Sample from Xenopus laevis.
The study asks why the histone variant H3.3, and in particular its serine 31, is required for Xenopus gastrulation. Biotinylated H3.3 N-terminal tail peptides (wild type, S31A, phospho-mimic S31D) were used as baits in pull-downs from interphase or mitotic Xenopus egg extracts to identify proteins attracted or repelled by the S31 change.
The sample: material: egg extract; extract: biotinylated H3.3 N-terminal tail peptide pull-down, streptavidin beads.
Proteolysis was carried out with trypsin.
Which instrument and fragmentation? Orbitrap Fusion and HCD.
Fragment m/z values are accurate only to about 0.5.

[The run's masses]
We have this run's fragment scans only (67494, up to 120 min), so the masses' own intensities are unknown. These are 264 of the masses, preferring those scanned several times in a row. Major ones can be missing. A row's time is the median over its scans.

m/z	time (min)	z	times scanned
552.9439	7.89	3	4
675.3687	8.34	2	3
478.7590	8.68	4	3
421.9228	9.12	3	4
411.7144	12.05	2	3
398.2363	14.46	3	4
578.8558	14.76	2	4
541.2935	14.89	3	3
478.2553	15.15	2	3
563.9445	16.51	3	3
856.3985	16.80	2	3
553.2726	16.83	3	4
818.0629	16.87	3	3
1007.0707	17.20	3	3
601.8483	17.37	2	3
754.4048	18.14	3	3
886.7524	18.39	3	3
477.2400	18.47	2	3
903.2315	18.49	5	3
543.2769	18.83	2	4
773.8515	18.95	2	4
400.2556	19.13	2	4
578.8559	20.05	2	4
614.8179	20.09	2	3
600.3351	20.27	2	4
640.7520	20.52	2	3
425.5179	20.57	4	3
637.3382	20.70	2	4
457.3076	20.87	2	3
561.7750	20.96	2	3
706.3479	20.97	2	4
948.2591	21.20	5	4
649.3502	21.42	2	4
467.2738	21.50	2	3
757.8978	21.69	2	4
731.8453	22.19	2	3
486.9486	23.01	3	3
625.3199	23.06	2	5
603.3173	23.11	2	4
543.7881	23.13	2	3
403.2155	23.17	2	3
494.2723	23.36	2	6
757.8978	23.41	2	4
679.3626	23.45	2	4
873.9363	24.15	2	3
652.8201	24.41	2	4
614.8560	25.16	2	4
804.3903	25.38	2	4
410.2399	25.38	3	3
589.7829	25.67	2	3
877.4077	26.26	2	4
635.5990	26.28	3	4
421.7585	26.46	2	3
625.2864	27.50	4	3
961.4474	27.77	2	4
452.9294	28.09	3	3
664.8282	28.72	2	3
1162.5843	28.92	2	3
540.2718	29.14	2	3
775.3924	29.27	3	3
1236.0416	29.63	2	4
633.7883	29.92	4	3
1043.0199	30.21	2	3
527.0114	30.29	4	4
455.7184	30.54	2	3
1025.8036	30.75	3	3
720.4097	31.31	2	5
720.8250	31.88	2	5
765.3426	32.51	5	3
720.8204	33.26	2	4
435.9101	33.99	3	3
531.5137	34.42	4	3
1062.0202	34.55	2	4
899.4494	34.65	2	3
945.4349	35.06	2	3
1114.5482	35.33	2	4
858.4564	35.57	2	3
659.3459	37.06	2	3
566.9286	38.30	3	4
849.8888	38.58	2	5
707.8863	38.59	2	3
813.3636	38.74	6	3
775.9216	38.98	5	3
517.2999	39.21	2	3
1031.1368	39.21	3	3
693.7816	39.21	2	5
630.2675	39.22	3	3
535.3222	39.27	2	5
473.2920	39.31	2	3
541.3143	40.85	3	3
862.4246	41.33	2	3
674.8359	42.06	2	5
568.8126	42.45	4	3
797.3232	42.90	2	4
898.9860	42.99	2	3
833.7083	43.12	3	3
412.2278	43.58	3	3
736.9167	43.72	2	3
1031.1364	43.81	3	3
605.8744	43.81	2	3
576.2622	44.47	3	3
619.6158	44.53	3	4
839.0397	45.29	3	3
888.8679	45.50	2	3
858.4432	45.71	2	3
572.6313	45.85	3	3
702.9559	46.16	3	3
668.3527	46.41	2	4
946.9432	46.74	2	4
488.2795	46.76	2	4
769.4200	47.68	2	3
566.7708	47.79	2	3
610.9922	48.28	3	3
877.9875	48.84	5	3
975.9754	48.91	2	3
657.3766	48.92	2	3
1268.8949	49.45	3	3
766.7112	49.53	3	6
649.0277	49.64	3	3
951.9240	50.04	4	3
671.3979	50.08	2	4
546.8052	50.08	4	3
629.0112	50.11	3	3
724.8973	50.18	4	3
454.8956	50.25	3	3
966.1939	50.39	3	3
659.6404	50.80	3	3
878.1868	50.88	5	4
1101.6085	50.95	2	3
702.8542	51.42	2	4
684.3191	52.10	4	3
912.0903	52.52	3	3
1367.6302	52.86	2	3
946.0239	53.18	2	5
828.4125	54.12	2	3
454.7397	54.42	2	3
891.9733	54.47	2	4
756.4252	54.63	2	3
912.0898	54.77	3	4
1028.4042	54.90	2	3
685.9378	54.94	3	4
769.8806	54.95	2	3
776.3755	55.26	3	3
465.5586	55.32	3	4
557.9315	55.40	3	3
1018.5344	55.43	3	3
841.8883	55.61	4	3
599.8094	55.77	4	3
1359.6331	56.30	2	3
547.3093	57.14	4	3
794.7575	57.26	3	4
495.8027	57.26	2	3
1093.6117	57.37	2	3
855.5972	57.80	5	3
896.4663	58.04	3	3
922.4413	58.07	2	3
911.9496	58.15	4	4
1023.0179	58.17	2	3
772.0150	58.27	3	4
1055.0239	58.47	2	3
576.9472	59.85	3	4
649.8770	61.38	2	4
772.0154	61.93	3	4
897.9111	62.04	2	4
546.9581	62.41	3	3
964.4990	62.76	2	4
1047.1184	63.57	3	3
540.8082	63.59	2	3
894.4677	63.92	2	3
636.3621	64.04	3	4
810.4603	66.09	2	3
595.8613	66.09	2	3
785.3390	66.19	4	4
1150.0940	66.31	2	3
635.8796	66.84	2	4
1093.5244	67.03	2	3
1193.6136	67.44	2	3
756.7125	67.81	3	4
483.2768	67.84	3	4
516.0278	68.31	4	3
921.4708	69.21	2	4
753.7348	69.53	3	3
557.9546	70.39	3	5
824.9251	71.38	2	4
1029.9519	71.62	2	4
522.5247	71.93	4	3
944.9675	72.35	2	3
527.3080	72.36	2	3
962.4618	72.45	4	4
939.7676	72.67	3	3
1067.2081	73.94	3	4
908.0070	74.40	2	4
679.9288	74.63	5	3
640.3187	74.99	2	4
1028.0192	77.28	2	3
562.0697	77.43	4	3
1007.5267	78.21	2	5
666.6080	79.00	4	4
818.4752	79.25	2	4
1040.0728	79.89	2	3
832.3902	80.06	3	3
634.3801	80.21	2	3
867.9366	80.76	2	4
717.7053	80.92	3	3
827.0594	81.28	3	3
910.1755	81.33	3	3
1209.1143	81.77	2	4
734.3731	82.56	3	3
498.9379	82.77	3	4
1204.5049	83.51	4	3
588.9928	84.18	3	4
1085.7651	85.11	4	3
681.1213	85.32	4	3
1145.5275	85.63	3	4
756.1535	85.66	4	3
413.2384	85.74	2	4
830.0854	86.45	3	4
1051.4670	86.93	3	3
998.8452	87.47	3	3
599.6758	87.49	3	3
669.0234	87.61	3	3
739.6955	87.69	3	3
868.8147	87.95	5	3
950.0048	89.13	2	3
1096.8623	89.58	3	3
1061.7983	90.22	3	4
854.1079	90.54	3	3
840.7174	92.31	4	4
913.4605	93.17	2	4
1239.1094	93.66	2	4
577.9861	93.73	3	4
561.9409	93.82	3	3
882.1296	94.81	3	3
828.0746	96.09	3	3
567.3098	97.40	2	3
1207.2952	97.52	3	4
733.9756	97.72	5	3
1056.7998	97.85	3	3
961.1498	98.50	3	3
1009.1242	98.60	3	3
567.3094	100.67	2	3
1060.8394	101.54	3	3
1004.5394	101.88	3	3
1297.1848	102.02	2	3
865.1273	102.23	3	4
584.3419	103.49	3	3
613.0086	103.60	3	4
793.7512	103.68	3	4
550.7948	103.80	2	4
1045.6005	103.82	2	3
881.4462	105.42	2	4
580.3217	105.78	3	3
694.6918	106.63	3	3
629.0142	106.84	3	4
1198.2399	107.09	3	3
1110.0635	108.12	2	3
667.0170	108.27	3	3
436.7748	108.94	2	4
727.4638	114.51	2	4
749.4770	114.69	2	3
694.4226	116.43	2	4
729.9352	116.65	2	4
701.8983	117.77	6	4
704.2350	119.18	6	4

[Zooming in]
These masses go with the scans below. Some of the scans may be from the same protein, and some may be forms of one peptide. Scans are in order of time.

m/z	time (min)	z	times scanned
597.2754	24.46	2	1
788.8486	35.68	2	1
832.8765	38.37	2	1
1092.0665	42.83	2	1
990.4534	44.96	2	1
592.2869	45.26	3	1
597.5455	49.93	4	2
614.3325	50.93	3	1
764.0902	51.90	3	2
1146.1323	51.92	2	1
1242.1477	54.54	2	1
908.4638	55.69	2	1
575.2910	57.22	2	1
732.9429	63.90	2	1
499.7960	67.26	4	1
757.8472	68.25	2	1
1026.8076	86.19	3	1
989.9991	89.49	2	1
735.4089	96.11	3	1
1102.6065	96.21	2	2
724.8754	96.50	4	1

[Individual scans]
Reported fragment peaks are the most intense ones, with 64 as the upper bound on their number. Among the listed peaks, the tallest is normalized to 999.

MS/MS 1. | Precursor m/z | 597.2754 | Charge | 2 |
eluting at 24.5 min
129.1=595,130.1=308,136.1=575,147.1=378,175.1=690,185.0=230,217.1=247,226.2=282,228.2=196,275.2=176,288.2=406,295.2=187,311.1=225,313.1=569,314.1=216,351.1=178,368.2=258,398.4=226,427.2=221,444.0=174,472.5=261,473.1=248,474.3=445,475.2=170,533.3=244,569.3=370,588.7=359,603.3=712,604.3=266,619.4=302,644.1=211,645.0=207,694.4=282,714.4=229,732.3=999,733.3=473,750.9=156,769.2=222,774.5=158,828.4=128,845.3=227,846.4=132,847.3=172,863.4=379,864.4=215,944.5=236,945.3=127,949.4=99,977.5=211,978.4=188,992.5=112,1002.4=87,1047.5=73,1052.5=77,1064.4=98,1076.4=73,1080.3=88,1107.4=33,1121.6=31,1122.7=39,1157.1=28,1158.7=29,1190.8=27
Explained peaks: 175.1 y1+ | 217.1 b2+ | 288.2 y2+ | 313.1 b3-H2O+ | 474.3 y4+ | 475.2 y4+ iso1 | 588.7 parent-H2O++ | 603.3 y5+ | 604.3 y5+ iso1 | 732.3 y6+ | 733.3 y6+ iso1 | 845.3 y7-H2O+ | 863.4 y7+ | 864.4 y7+ iso1 | 977.5 y8+ | 1002.4 b9-NH3+ | 1047.5 y9-NH3+ | 1064.4 y9+
Best match: ESNMEESVIR - 99%

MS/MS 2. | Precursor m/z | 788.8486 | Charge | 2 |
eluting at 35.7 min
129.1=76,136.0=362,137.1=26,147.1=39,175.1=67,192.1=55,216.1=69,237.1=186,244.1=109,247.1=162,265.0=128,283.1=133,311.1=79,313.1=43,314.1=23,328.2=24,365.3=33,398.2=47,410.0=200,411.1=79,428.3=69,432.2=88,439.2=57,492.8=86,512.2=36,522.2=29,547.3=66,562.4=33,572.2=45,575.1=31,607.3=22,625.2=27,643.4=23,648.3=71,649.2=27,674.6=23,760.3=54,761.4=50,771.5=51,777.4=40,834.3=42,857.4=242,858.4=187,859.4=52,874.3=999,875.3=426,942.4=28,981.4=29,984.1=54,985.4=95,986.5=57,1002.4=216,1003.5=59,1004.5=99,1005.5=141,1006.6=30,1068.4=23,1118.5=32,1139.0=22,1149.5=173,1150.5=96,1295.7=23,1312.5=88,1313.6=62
Explained peaks: 175.1 y1+ | 237.1 a2+ | 247.1 b2-H2O+ | 265.0 b2+ | 410.0 b3-H2O+ | 428.3 b3+ | 432.2 y3+ | 492.8 y8-H2O++ | 648.3 y5+ | 649.2 y5+ iso1 | 760.3 y6-NH3+ | 777.4 y6+ | 857.4 y7-NH3+ | 874.3 y7+ | 875.3 y7+ iso1 | 985.4 y8-NH3+ | 986.5 y8-NH3+ iso1 | 1002.4 y8+ | 1003.5 y8+ iso1 | 1149.5 y9+ | 1150.5 y9+ iso1 | 1312.5 y10+ | 1313.6 y10+ iso1
Best match: YTYFQPETDQER - 99%

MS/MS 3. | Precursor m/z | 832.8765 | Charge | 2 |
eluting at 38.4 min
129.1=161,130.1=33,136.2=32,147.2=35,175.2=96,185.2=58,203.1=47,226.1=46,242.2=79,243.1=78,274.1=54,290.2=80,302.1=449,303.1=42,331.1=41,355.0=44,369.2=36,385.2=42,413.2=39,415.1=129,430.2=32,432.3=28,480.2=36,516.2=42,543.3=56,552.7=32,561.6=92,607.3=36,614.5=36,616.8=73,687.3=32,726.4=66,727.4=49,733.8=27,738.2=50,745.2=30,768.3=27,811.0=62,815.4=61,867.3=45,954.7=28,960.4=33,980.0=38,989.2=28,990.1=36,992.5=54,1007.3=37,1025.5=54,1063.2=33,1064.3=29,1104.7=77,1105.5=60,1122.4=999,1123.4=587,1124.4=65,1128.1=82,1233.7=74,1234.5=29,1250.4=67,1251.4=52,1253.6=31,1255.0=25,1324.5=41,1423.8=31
Explained peaks: 175.2 y1+ | 203.1 b2+ | 274.1 a3+ | 290.2 y2+ | 302.1 b3+ | 415.1 b4+ | 543.3 b5+ | 561.6 y10++ | 607.3 y5+ | 738.2 y6+ | 867.3 y7+ | 1025.5 y9+ | 1122.4 y10+ | 1123.4 y10+ iso1 | 1250.4 y11+ | 1251.4 y11+ iso1
Best match: SDVLQPGTEMTTDDR - 99%

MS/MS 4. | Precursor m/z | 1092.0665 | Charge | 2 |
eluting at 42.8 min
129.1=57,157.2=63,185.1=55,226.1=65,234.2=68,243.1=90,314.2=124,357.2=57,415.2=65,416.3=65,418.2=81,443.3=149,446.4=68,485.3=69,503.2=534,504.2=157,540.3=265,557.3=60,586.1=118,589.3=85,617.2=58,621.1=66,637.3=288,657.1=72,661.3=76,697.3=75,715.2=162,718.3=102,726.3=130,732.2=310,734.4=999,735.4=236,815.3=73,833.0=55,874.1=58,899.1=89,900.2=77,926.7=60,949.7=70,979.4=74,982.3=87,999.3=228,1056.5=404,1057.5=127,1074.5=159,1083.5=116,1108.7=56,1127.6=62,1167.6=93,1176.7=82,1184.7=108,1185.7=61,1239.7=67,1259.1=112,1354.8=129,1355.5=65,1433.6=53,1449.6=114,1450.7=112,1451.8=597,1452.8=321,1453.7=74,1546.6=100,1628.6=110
Explained peaks: 129.1 y1-H2O+ | 418.2 a4+ | 443.3 y4+ | 446.4 b4+ | 485.3 b5-H2O+ | 503.2 b5+ | 504.2 b5+ iso1 | 540.3 y5+ | 586.1 b6-H2O+ | 637.3 y6+ | 715.2 b7-NH3+ | 726.3 y15++ | 732.2 b7+ | 734.4 y7+ | 735.4 y7+ iso1 | 982.3 b10-NH3+ | 1056.5 y11+ | 1057.5 y11+ iso1 | 1127.6 b11+ | 1167.6 b12-NH3+ or y12-NH3+ | 1184.7 y12+ or b12+ | 1354.8 y14+ | 1449.6 b15+ | 1450.7 b15+ iso1 | 1451.8 y15+ | 1452.8 y15+ iso1 | 1546.6 b16+
Best match: APNYGTQPGLQGPPAPPPPAQK - 99%

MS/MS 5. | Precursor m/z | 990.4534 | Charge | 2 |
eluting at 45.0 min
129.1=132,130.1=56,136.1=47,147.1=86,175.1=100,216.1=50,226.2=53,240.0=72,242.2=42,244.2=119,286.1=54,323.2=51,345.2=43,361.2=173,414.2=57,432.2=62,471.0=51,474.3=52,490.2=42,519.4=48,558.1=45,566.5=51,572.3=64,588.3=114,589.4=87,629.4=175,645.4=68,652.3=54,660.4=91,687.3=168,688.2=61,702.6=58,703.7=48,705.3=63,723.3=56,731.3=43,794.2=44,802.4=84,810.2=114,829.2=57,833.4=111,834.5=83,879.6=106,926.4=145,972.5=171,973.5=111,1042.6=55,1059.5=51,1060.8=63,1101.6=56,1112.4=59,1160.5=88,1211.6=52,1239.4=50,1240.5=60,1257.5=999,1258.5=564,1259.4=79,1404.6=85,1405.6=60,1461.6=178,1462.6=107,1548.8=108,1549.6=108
Explained peaks: 147.1 a2+ | 175.1 y1+ or b2+ | 361.2 y3+ | 414.2 b4-H2O+ | 432.2 b4+ | 474.3 y4+ | 558.1 b6-H2O+ | 588.3 y5+ | 629.4 y11++ | 687.3 y6+ | 688.2 y6+ iso1 | 705.3 b7-H2O+ | 723.3 b7+ | 731.3 y13++ | 802.4 y7+ | 1042.6 y9-NH3+ | 1059.5 y9+ | 1160.5 y10+ | 1240.5 y11-NH3+ | 1257.5 y11+ | 1258.5 y11+ iso1 | 1404.6 y12+ | 1405.6 y12+ iso1 | 1461.6 y13+ | 1462.6 y13+ iso1 | 1548.8 y14+ | 1549.6 y14+ iso1
Best match: SSEQSGFPTQEDVNIGER - 99%

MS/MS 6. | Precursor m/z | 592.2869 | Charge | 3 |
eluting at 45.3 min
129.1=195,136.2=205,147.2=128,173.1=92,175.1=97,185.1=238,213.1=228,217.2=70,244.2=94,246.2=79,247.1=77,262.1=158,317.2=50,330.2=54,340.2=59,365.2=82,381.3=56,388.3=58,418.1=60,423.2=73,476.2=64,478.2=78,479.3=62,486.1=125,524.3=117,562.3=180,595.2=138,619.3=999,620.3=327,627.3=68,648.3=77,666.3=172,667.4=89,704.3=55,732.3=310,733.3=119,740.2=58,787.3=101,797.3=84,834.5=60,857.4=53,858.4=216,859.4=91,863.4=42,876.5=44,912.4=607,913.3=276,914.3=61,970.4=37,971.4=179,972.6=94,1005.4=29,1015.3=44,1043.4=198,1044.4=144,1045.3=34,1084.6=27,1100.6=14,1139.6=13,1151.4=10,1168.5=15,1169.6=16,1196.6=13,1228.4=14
Explained peaks: 129.1 y1-H2O+ | 147.2 y1+ | 173.1 b2+ | 262.1 y2+ | 418.1 y4+ | 423.2 b4+ | 524.3 b5+ | 562.3 y6+ | 595.2 b6+ | 619.3 y7+ | 620.3 y7+ iso1 | 648.3 b7-H2O+ | 666.3 b7+ | 667.4 b7+ iso1 | 732.3 y8+ | 733.3 y8+ iso1 | 797.3 b8+ | 863.4 y9+ | 912.4 b9+ | 913.3 b9+ iso1 | 1043.4 b10+ | 1044.4 b10+ iso1
Best match: TAIHTAAMDMLGGSGVDK - 99%

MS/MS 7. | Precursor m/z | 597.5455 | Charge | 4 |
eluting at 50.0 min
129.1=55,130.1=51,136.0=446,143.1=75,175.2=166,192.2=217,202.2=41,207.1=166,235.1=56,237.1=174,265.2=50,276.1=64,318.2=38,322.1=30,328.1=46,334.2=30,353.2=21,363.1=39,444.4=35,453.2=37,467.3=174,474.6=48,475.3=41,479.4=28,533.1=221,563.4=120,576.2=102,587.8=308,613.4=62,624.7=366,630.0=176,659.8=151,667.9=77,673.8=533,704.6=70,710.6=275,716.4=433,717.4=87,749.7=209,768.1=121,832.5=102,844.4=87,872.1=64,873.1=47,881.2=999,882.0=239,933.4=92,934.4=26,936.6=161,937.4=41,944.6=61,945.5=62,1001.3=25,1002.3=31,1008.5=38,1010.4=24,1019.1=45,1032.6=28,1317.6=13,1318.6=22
Explained peaks: 136.0 immonium Y | 175.2 y1+ | 237.1 a2+ | 265.2 b2+ | 334.2 b3-H2O+ | 444.4 y3+ | 467.3 y7++ | 587.8 y14+++ | 659.8 y10++ | 768.1 y12++ | 832.5 y13++ | 872.1 y14-H2O++ | 881.2 y14++ | 933.4 y7+ | 934.4 y7+ iso1 | 1318.6 y10+
Best match: YTSFQPETDKEQFLNDLRR - 99%

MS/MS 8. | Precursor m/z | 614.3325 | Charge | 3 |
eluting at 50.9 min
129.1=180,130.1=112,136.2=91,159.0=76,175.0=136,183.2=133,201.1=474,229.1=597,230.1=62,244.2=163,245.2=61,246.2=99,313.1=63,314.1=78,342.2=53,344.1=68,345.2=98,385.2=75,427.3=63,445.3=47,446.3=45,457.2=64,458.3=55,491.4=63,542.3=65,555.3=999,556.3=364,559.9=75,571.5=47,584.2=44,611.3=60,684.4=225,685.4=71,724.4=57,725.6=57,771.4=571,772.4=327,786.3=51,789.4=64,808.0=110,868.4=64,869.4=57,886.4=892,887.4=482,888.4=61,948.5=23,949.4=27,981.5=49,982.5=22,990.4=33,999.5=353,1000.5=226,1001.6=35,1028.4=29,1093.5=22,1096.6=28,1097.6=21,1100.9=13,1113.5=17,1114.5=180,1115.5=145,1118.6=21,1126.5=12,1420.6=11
Explained peaks: no ion series assigned
Best match: unidentified

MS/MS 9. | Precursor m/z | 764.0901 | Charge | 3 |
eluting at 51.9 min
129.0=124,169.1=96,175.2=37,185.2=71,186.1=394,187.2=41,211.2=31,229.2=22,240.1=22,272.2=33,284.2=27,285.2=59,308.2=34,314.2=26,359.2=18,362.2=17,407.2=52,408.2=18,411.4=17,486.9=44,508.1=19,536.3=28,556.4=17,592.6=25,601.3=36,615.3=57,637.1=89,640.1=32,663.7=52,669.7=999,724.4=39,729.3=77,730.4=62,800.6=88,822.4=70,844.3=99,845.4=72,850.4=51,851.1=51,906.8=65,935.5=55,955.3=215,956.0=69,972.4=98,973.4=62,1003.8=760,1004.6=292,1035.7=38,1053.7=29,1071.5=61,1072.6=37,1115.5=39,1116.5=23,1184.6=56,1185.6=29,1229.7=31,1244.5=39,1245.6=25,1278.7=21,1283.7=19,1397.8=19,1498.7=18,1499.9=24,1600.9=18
Explained peaks: 169.1 b2-NH3+ | 175.2 y1+ | 186.1 b2+ | 272.2 y2+ | 285.2 b3+ | 359.2 y3+ | 486.9 y9++ | 536.3 y10++ | 601.3 y6+ | 637.1 y18+++ | 669.7 y19+++ | 729.3 y7+ | 800.6 y15++ | 844.3 y8+ | 955.3 y18++ | 972.4 y9+ | 973.4 y9+ iso1 | 1003.8 y19++ | 1071.5 y10+ | 1072.6 y10+ iso1 | 1184.6 y11+ | 1185.6 y11+ iso1 | 1283.7 y12+ | 1397.8 y13+ | 1498.7 y14+
Best match: GQVPPLVTTNVLVKDQGNASPR - 99%

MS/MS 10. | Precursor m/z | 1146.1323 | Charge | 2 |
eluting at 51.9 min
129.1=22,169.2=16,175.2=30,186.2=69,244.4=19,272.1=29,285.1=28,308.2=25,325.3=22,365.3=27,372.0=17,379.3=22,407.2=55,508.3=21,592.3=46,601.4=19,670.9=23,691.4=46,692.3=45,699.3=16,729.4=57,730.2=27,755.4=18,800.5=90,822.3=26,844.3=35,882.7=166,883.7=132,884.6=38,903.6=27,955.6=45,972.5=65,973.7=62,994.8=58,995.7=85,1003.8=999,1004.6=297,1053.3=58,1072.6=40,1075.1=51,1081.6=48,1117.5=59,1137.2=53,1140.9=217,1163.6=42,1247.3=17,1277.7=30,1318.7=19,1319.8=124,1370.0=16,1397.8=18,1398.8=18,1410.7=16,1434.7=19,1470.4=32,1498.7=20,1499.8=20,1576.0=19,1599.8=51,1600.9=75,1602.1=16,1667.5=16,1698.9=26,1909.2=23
Explained peaks: 175.2 y1+ | 186.2 b2+ | 272.1 y2+ | 285.1 b3+ | 365.3 b4-NH3+ | 592.3 b6+ | 601.4 y6+ | 691.4 b7+ | 729.4 y7+ | 800.5 y15++ | 844.3 y8+ | 972.5 y9+ | 1003.8 y19++ | 1053.3 y20++ | 1318.7 b13+ | 1498.7 y14+ | 1499.8 y14+ iso1 | 1599.8 y15+ | 1698.9 y16+ | 1909.2 y18+
Best match: GQVPPLVTTNVLVKDQGNASPR isolated at M+1 - 99%

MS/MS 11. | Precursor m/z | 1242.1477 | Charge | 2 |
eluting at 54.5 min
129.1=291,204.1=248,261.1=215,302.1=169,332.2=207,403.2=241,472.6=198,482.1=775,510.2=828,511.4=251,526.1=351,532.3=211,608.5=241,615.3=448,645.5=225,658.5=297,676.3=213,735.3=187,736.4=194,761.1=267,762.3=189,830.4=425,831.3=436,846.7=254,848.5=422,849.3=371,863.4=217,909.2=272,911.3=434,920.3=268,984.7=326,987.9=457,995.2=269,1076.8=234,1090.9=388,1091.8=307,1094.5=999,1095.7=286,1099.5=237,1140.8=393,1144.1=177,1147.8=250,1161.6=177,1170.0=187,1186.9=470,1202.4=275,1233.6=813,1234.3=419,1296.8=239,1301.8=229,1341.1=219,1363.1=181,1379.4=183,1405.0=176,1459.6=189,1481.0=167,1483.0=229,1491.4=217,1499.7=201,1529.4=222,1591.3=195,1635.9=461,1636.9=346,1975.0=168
Explained peaks: 129.1 y1-H2O+ | 204.1 y2+ | 261.1 y3+ | 302.1 b3+ | 332.2 y4+ | 403.2 y5+ | 482.1 a5+ | 510.2 b5+ | 511.4 b5+ iso1 | 532.3 y6+ | 645.5 y7+ | 735.3 b7+ | 761.1 y16-H2O++ | 830.4 b8-H2O+ | 831.3 b8-NH3+ | 848.5 b8+ | 920.3 b18++ | 984.7 b10-H2O+ | 987.9 y20++ | 1076.8 b21++ | 1140.8 b23++ | 1233.6 parent-H2O++ | 1481.0 b14+ | 1635.9 y17+ | 1636.9 y17+ iso1
Best match: TAEAHPKLPGTIYTAASEIEAAGGK - 99%

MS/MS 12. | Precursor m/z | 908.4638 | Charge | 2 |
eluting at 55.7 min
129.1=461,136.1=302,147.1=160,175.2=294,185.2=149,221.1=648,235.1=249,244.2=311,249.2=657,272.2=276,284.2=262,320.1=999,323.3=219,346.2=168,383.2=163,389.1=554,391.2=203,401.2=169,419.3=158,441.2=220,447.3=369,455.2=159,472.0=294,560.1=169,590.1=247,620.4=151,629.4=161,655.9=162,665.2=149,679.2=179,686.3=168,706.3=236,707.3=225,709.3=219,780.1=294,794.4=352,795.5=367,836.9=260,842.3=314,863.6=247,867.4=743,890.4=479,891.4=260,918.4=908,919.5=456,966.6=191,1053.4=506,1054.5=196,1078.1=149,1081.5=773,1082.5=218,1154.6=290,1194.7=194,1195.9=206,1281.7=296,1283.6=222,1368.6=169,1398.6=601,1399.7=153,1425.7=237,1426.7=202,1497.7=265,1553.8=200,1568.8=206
Explained peaks: 136.1 immonium Y | 175.2 y1+ | 235.1 a2+ | 320.1 b3+ | 391.2 b4+ | 590.1 y5+ | 686.3 y6-NH3+ | 918.4 y9+ | 919.5 y9+ iso1 | 1081.5 y10+ | 1082.5 y10+ iso1 | 1194.7 y11+ | 1281.7 y12+ | 1368.6 y13+ | 1425.7 y14+ | 1426.7 y14+ iso1 | 1553.8 y16+
Best match: VYGAGSSLYGGTITINSR - 99%

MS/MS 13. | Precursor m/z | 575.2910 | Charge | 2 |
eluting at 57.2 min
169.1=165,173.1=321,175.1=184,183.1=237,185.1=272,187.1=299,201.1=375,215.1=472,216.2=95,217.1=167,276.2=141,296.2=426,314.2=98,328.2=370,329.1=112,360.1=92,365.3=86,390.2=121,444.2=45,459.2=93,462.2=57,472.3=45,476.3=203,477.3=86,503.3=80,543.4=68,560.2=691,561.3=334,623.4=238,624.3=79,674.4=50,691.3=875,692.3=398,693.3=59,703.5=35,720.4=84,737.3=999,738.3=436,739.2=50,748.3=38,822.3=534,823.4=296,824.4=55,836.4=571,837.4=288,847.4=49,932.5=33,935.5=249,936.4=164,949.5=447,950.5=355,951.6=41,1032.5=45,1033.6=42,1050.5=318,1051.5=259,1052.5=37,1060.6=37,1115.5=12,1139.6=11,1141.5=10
Explained peaks: 175.1 y1+ | 187.1 a2+ | 215.1 b2+ | 276.2 y2+ | 328.2 b3+ | 390.2 y3+ | 459.2 b4+ | 503.3 y4+ | 543.4 y5-NH3+ | 560.2 y5+ | 561.3 y5+ iso1 | 674.4 y6-NH3+ | 691.3 y6+ | 692.3 y6+ iso1 | 822.3 y7+ | 823.4 y7+ iso1 | 935.5 y8+ | 936.4 y8+ iso1 | 1032.5 y9-H2O+ | 1050.5 y9+ | 1051.5 y9+ iso1
Best match: VDLMMGINTR - 99%

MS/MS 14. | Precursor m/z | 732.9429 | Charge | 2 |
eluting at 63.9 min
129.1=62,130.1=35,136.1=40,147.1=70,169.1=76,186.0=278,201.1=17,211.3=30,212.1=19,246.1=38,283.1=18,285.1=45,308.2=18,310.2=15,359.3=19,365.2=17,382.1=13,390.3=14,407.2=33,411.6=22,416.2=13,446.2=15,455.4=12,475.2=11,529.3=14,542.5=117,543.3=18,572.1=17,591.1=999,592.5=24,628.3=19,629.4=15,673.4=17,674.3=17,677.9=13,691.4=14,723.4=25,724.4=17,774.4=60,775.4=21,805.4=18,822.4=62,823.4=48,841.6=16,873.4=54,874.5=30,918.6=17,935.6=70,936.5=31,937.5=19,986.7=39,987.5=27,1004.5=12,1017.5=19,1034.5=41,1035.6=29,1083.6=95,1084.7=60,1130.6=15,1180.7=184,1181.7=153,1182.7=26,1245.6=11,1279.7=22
Relative to scan 9, this peptide measures about 825.38 Da lighter. Recurring here: that scan's b2+ and b3+. Moved by the same mass, divided by the ion's charge: that scan's y9+ to 147.1 (y1+ here), y10+ to 246.1 (y2+ here), y11+ to 359.3 (y3+ here), y18++ to 542.5 (y10++ here), y19++ to 591.1 (y11++ here).
Explained peaks: 129.1 y1-H2O+ | 147.1 y1+ | 169.1 b2-NH3+ | 186.0 b2+ | 246.1 y2+ | 285.1 b3+ | 359.3 y3+ | 542.5 y10++ | 591.1 y11++ | 592.5 b6+ | 691.4 b7+ | 873.4 y8+ | 874.5 y8+ iso1 | 986.7 y9+ | 987.5 y9+ iso1 | 1083.6 y10+ | 1084.7 y10+ iso1 | 1180.7 y11+ | 1181.7 y11+ iso1 | 1279.7 y12+
Best match: GQVPPLVTTNVLVK - 99%

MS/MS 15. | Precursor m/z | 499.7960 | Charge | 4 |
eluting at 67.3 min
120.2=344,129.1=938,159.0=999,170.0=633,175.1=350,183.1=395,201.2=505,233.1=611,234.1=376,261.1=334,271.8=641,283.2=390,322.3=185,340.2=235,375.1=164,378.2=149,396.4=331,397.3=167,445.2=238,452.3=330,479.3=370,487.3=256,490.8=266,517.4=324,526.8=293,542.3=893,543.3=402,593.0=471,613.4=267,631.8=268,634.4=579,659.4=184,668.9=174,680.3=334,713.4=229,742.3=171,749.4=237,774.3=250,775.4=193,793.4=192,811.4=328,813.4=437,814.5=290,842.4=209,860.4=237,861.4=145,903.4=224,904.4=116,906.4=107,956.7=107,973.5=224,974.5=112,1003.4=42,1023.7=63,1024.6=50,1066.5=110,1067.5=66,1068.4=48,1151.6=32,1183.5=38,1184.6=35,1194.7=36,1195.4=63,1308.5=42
Explained peaks: 120.2 immonium F | 129.1 y1-H2O+ | 233.1 a2+ | 261.1 b2+ | 271.8 y5++ | 445.2 y4+ | 487.3 b8++ | 526.8 b9-H2O++ | 542.3 y5+ | 543.3 y5+ iso1 | 613.4 y6+ | 742.3 y7+ | 813.4 y8+ | 814.5 y8+ iso1 | 842.4 b7-H2O+ | 860.4 b7+ | 861.4 b7+ iso1 | 973.5 b8+ | 974.5 b8+ iso1 | 1023.7 y10+ | 1024.6 y10+ iso1 | 1183.5 b10+ | 1184.6 b10+ iso1
Best match: LFIFHTTLPIAEAPGKLK - 90%

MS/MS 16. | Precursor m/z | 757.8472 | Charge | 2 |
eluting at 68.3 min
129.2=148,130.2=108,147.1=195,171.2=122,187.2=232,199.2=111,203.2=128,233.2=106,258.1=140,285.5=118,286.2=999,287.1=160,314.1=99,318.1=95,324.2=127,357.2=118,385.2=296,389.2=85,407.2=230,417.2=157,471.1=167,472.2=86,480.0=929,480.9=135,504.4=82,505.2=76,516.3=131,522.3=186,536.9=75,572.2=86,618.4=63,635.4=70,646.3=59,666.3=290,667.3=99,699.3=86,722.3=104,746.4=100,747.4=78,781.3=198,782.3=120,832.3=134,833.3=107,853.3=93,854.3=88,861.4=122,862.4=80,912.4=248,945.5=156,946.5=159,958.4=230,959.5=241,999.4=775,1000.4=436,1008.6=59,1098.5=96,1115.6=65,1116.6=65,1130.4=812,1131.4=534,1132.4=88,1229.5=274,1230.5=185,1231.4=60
Explained peaks: 147.1 y1+ | 187.2 b2+ | 258.1 a3+ | 286.2 b3+ | 357.2 a4+ | 385.2 b4+ | 389.2 y3-H2O+ | 407.2 y3+ | 516.3 b5+ | 522.3 y4+ | 666.3 y6+ | 667.3 y6+ iso1 | 722.3 y13++ | 781.3 y7+ | 782.3 y7+ iso1 | 912.4 y8+ | 999.4 y9+ | 1000.4 y9+ iso1 | 1130.4 y10+ | 1131.4 y10+ iso1 | 1229.5 y11+ | 1230.5 y11+ iso1
Best match: ADVVMSMDSGDFIK - 99%

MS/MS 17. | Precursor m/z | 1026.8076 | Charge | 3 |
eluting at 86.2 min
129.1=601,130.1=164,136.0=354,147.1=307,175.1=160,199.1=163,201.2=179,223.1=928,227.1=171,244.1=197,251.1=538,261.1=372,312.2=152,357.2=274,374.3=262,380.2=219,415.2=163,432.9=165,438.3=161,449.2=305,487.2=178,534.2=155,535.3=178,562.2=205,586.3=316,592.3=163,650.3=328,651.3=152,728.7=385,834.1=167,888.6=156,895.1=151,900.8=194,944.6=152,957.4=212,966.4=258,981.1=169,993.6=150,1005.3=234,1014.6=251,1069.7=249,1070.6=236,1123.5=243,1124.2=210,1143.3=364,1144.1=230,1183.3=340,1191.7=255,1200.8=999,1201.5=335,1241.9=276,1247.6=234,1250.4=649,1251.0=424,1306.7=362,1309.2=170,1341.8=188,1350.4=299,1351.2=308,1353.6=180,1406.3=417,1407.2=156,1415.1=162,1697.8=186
Explained peaks: 129.1 y1-H2O+ | 136.0 immonium Y | 147.1 y1+ | 223.1 a2+ | 244.1 y2-NH3+ | 251.1 b2+ | 261.1 y2+ | 357.2 y3-NH3+ | 374.3 y3+ | 380.2 b3+ | 449.2 b4-H2O+ | 562.2 b5-H2O+ | 586.3 y5+ | 728.7 y12++ | 900.8 y23+++ | 957.4 y8+ | 1069.7 y18++ | 1143.3 y19++ | 1191.7 y20-H2O++ | 1200.8 y20++ | 1250.4 y21++ | 1306.7 y22++ | 1350.4 y23++ | 1415.1 y24++
Best match: SYESLVDFDSHLDDLRNDWANPDINK - 99%

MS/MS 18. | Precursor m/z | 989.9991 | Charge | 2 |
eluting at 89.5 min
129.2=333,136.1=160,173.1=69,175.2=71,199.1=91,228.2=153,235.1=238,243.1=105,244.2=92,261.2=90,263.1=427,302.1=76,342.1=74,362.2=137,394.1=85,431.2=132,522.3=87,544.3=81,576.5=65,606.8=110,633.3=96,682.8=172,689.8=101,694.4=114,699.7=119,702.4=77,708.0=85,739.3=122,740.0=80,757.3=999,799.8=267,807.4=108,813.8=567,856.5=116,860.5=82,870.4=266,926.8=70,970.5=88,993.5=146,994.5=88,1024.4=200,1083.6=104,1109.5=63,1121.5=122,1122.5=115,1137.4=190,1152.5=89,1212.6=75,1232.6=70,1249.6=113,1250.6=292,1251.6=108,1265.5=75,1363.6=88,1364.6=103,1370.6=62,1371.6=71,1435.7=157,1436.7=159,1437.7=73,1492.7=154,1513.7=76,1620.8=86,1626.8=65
Explained peaks: 136.1 immonium Y | 173.1 b2+ | 175.2 y1+ | 228.2 y2-H2O+ | 302.1 b3+ | 342.1 y3-NH3+ | 431.2 b4+ | 522.3 y4+ | 544.3 b5+ | 694.4 y6+ | 702.4 a6+ | 807.4 y7+ | 993.5 y9+ | 994.5 y9+ iso1 | 1121.5 y10+ | 1232.6 y11-NH3+ | 1249.6 y11+ | 1435.7 y12+ | 1436.7 y12+ iso1 | 1620.8 b14+
Best match: TAEEIWQQSVIGDYLAR - 90%

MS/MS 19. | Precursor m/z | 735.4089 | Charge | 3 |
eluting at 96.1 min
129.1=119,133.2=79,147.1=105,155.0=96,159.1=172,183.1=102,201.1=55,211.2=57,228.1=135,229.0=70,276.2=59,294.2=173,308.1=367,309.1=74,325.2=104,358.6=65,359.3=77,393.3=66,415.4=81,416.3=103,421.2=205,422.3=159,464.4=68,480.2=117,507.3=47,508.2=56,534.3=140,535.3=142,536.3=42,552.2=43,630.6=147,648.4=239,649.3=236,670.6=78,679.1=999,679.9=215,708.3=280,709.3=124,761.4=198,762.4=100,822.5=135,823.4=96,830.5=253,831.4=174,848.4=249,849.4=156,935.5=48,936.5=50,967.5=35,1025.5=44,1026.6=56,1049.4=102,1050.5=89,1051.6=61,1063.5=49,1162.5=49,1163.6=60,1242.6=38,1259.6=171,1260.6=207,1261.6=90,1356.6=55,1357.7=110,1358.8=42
Explained peaks: 129.1 y1-H2O+ | 147.1 y1+ | 155.0 b3++ | 159.1 immonium W | 211.2 b4++ | 276.2 y2-H2O+ | 294.2 y2+ | 308.1 b3+ | 393.3 a4+ | 421.2 b4+ | 464.4 b9-H2O++ | 480.2 y3+ | 534.3 b5+ | 630.6 y10++ | 648.4 b6+ | 679.1 y11++ | 708.3 y5+ | 709.3 y5+ iso1 | 761.4 b7+ | 762.4 b7+ iso1 | 822.5 y6+ | 830.5 b8-H2O+ | 848.4 b8+ | 849.4 b8+ iso1 | 935.5 y7+ | 1025.5 b10-NH3+ | 1049.4 y8+ | 1162.5 y9+ | 1242.6 y10-NH3+ | 1259.6 y10+ | 1356.6 y11+
Best match: VAHILNLSPPLNLNPMWFK - 99%

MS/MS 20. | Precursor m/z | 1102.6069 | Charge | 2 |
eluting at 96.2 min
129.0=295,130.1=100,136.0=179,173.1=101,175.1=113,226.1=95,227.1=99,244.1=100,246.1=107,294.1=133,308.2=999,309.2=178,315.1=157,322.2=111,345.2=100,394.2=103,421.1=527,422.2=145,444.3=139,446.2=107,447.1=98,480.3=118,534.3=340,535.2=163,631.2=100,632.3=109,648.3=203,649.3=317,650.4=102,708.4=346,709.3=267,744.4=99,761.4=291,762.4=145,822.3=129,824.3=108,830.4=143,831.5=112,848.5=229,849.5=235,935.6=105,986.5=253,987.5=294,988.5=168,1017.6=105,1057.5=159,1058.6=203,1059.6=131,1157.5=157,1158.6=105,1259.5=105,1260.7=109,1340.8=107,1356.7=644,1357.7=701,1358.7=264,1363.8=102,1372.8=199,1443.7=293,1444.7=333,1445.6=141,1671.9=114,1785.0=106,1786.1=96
Same neutral mass as scan 19, at another charge and at about the same time. The peaks in common include that scan's b8+, y2+, y3+, y5+, y6+, y7+, y10+ and y11+.
Explained peaks: 129.0 y1-H2O+ | 294.1 y2+ | 308.2 b3+ | 421.1 b4+ | 422.2 b4+ iso1 | 480.3 y3+ | 534.3 b5+ | 535.2 b5+ iso1 | 631.2 b6-NH3+ | 648.3 b6+ | 708.4 y5+ | 744.4 b7-NH3+ | 761.4 b7+ | 762.4 b7+ iso1 | 822.3 y6+ | 830.4 b8-H2O+ | 848.5 b8+ | 935.6 y7+ | 1017.6 y17++ | 1259.5 y10+ | 1356.7 y11+ | 1443.7 y12+
Best match: VAHILNLSPPLNLNPMWFK - 99%

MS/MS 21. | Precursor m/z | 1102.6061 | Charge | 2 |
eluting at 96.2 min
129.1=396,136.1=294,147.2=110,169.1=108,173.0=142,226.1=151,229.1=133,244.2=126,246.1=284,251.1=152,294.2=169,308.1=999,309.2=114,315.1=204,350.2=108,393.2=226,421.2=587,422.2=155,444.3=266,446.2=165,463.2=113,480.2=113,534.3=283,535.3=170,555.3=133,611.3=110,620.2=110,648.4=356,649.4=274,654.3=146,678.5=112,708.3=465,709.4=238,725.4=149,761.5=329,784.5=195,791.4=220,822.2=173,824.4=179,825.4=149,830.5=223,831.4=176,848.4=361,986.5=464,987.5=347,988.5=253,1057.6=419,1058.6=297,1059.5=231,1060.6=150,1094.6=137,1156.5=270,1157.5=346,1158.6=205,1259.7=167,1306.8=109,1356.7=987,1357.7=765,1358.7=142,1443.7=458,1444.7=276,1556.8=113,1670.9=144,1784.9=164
The same precursor as scan 20 and at about the same time. Shared peaks include that scan's b7+, b8+, y2+, y3+, y5+, y10+, y11+ and y12+.
Explained peaks: 129.1 y1-H2O+ | 147.2 y1+ | 294.2 y2+ | 308.1 b3+ | 393.2 a4+ | 421.2 b4+ | 422.2 b4+ iso1 | 463.2 y3-NH3+ | 480.2 y3+ | 534.3 b5+ | 611.3 y4+ | 648.4 b6+ | 708.3 y5+ | 709.4 y5+ iso1 | 761.5 b7+ | 830.5 b8-H2O+ | 848.4 b8+ | 1094.6 parent-NH3++ | 1259.7 y10+ | 1356.7 y11+ | 1357.7 y11+ iso1 | 1443.7 y12+ | 1444.7 y12+ iso1 | 1556.8 y13+ | 1670.9 y14+
Best match: VAHILNLSPPLNLNPMWFK - 99%

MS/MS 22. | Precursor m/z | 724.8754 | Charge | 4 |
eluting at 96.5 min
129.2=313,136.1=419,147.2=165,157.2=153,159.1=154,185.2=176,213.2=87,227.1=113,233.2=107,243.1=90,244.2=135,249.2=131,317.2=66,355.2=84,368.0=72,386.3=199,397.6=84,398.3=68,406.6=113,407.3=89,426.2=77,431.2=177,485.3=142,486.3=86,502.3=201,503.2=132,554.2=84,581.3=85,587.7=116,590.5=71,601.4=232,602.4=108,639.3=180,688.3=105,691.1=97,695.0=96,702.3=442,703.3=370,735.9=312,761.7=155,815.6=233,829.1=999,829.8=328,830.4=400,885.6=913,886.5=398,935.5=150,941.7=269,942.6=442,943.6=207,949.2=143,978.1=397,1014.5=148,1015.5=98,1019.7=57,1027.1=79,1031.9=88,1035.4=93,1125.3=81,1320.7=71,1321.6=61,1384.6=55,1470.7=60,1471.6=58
Explained peaks: 129.2 y1-H2O+ | 147.2 y1+ | 159.1 immonium W | 243.1 b4++ or y2-NH3+ | 249.2 b2+ | 317.2 y3+ | 368.0 b3-H2O+ | 386.3 b3+ | 431.2 y4+ | 485.3 b4+ or y5-NH3+ | 502.3 y5+ | 601.4 y6+ | 602.4 y6+ iso1 | 702.3 y7+ | 735.9 b12++ | 829.1 b13++ | 830.4 y8+ | 885.6 b14++ | 1014.5 y10+ | 1015.5 y10+ iso1 | 1470.7 b12+ | 1471.6 b12+ iso1
Best match: TFHVDTPEEREEWIIAIQTVANGLK - 99%

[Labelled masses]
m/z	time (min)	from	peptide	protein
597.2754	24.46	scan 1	ESNMEESVIR	sec24c.S
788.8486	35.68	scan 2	YTYFQPETDQER	a variant or close relative of sec24c.S
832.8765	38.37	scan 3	SDVLQPGTEMTTDDR	sec24c.S
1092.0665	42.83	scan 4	APNYGTQPGLQGPPAPPPPAQK	sec24c.S
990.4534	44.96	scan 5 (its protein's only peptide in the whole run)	SSEQSGFPTQEDVNIGER	gle1.L (rests on one peptide)
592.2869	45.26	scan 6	TAIHTAAMDMLGGSGVDK	hsdl2
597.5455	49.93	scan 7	YTSFQPETDKEQFLNDLRR	sec24c.S
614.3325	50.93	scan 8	unassigned	-
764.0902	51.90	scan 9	GQVPPLVTTNVLVKDQGNASPR	sec24c.S
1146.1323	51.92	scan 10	GQVPPLVTTNVLVKDQGNASPR isolated at M+1	sec24c.S
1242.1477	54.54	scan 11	TAEAHPKLPGTIYTAASEIEAAGGK	hsdl2
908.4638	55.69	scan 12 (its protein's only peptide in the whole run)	VYGAGSSLYGGTITINSR	rnf20.L (rests on one peptide)
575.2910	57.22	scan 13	VDLMMGINTR	hsdl2
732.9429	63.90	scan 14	GQVPPLVTTNVLVK	sec24c.S
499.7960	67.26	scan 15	LFIFHTTLPIAEAPGKLK	sec24c.S
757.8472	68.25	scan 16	ADVVMSMDSGDFIK	hsdl2
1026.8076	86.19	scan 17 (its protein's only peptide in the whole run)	SYESLVDFDSHLDDLRNDWANPDINK	MPN domain-containing protein (A0A974D2V8) (rests on one peptide)
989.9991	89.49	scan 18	TAEEIWQQSVIGDYLAR	ubtf-a (or a close relative)
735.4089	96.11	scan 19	VAHILNLSPPLNLNPMWFK	hsdl2
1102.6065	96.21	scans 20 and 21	VAHILNLSPPLNLNPMWFK	hsdl2
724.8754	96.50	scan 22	TFHVDTPEEREEWIIAIQTVANGLK	akt2-b (or a close relative)

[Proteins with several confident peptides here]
- Scans 1, 2, 3, 4, 7, 9, 10, 14 and 15: 8 peptides of MGC80413 protein (sec24c.S, Q641I5) or of its close relatives.
- Scans 6, 11, 13, 16, 19, 20 and 21: 5 peptides of Hydroxysteroid dehydrogenase-like protein 2 (hsdl2, Q6PAY8). These scans cover residues 43-67, 118-127, 145-163, 199-216 and 364-377 of its 417 residues.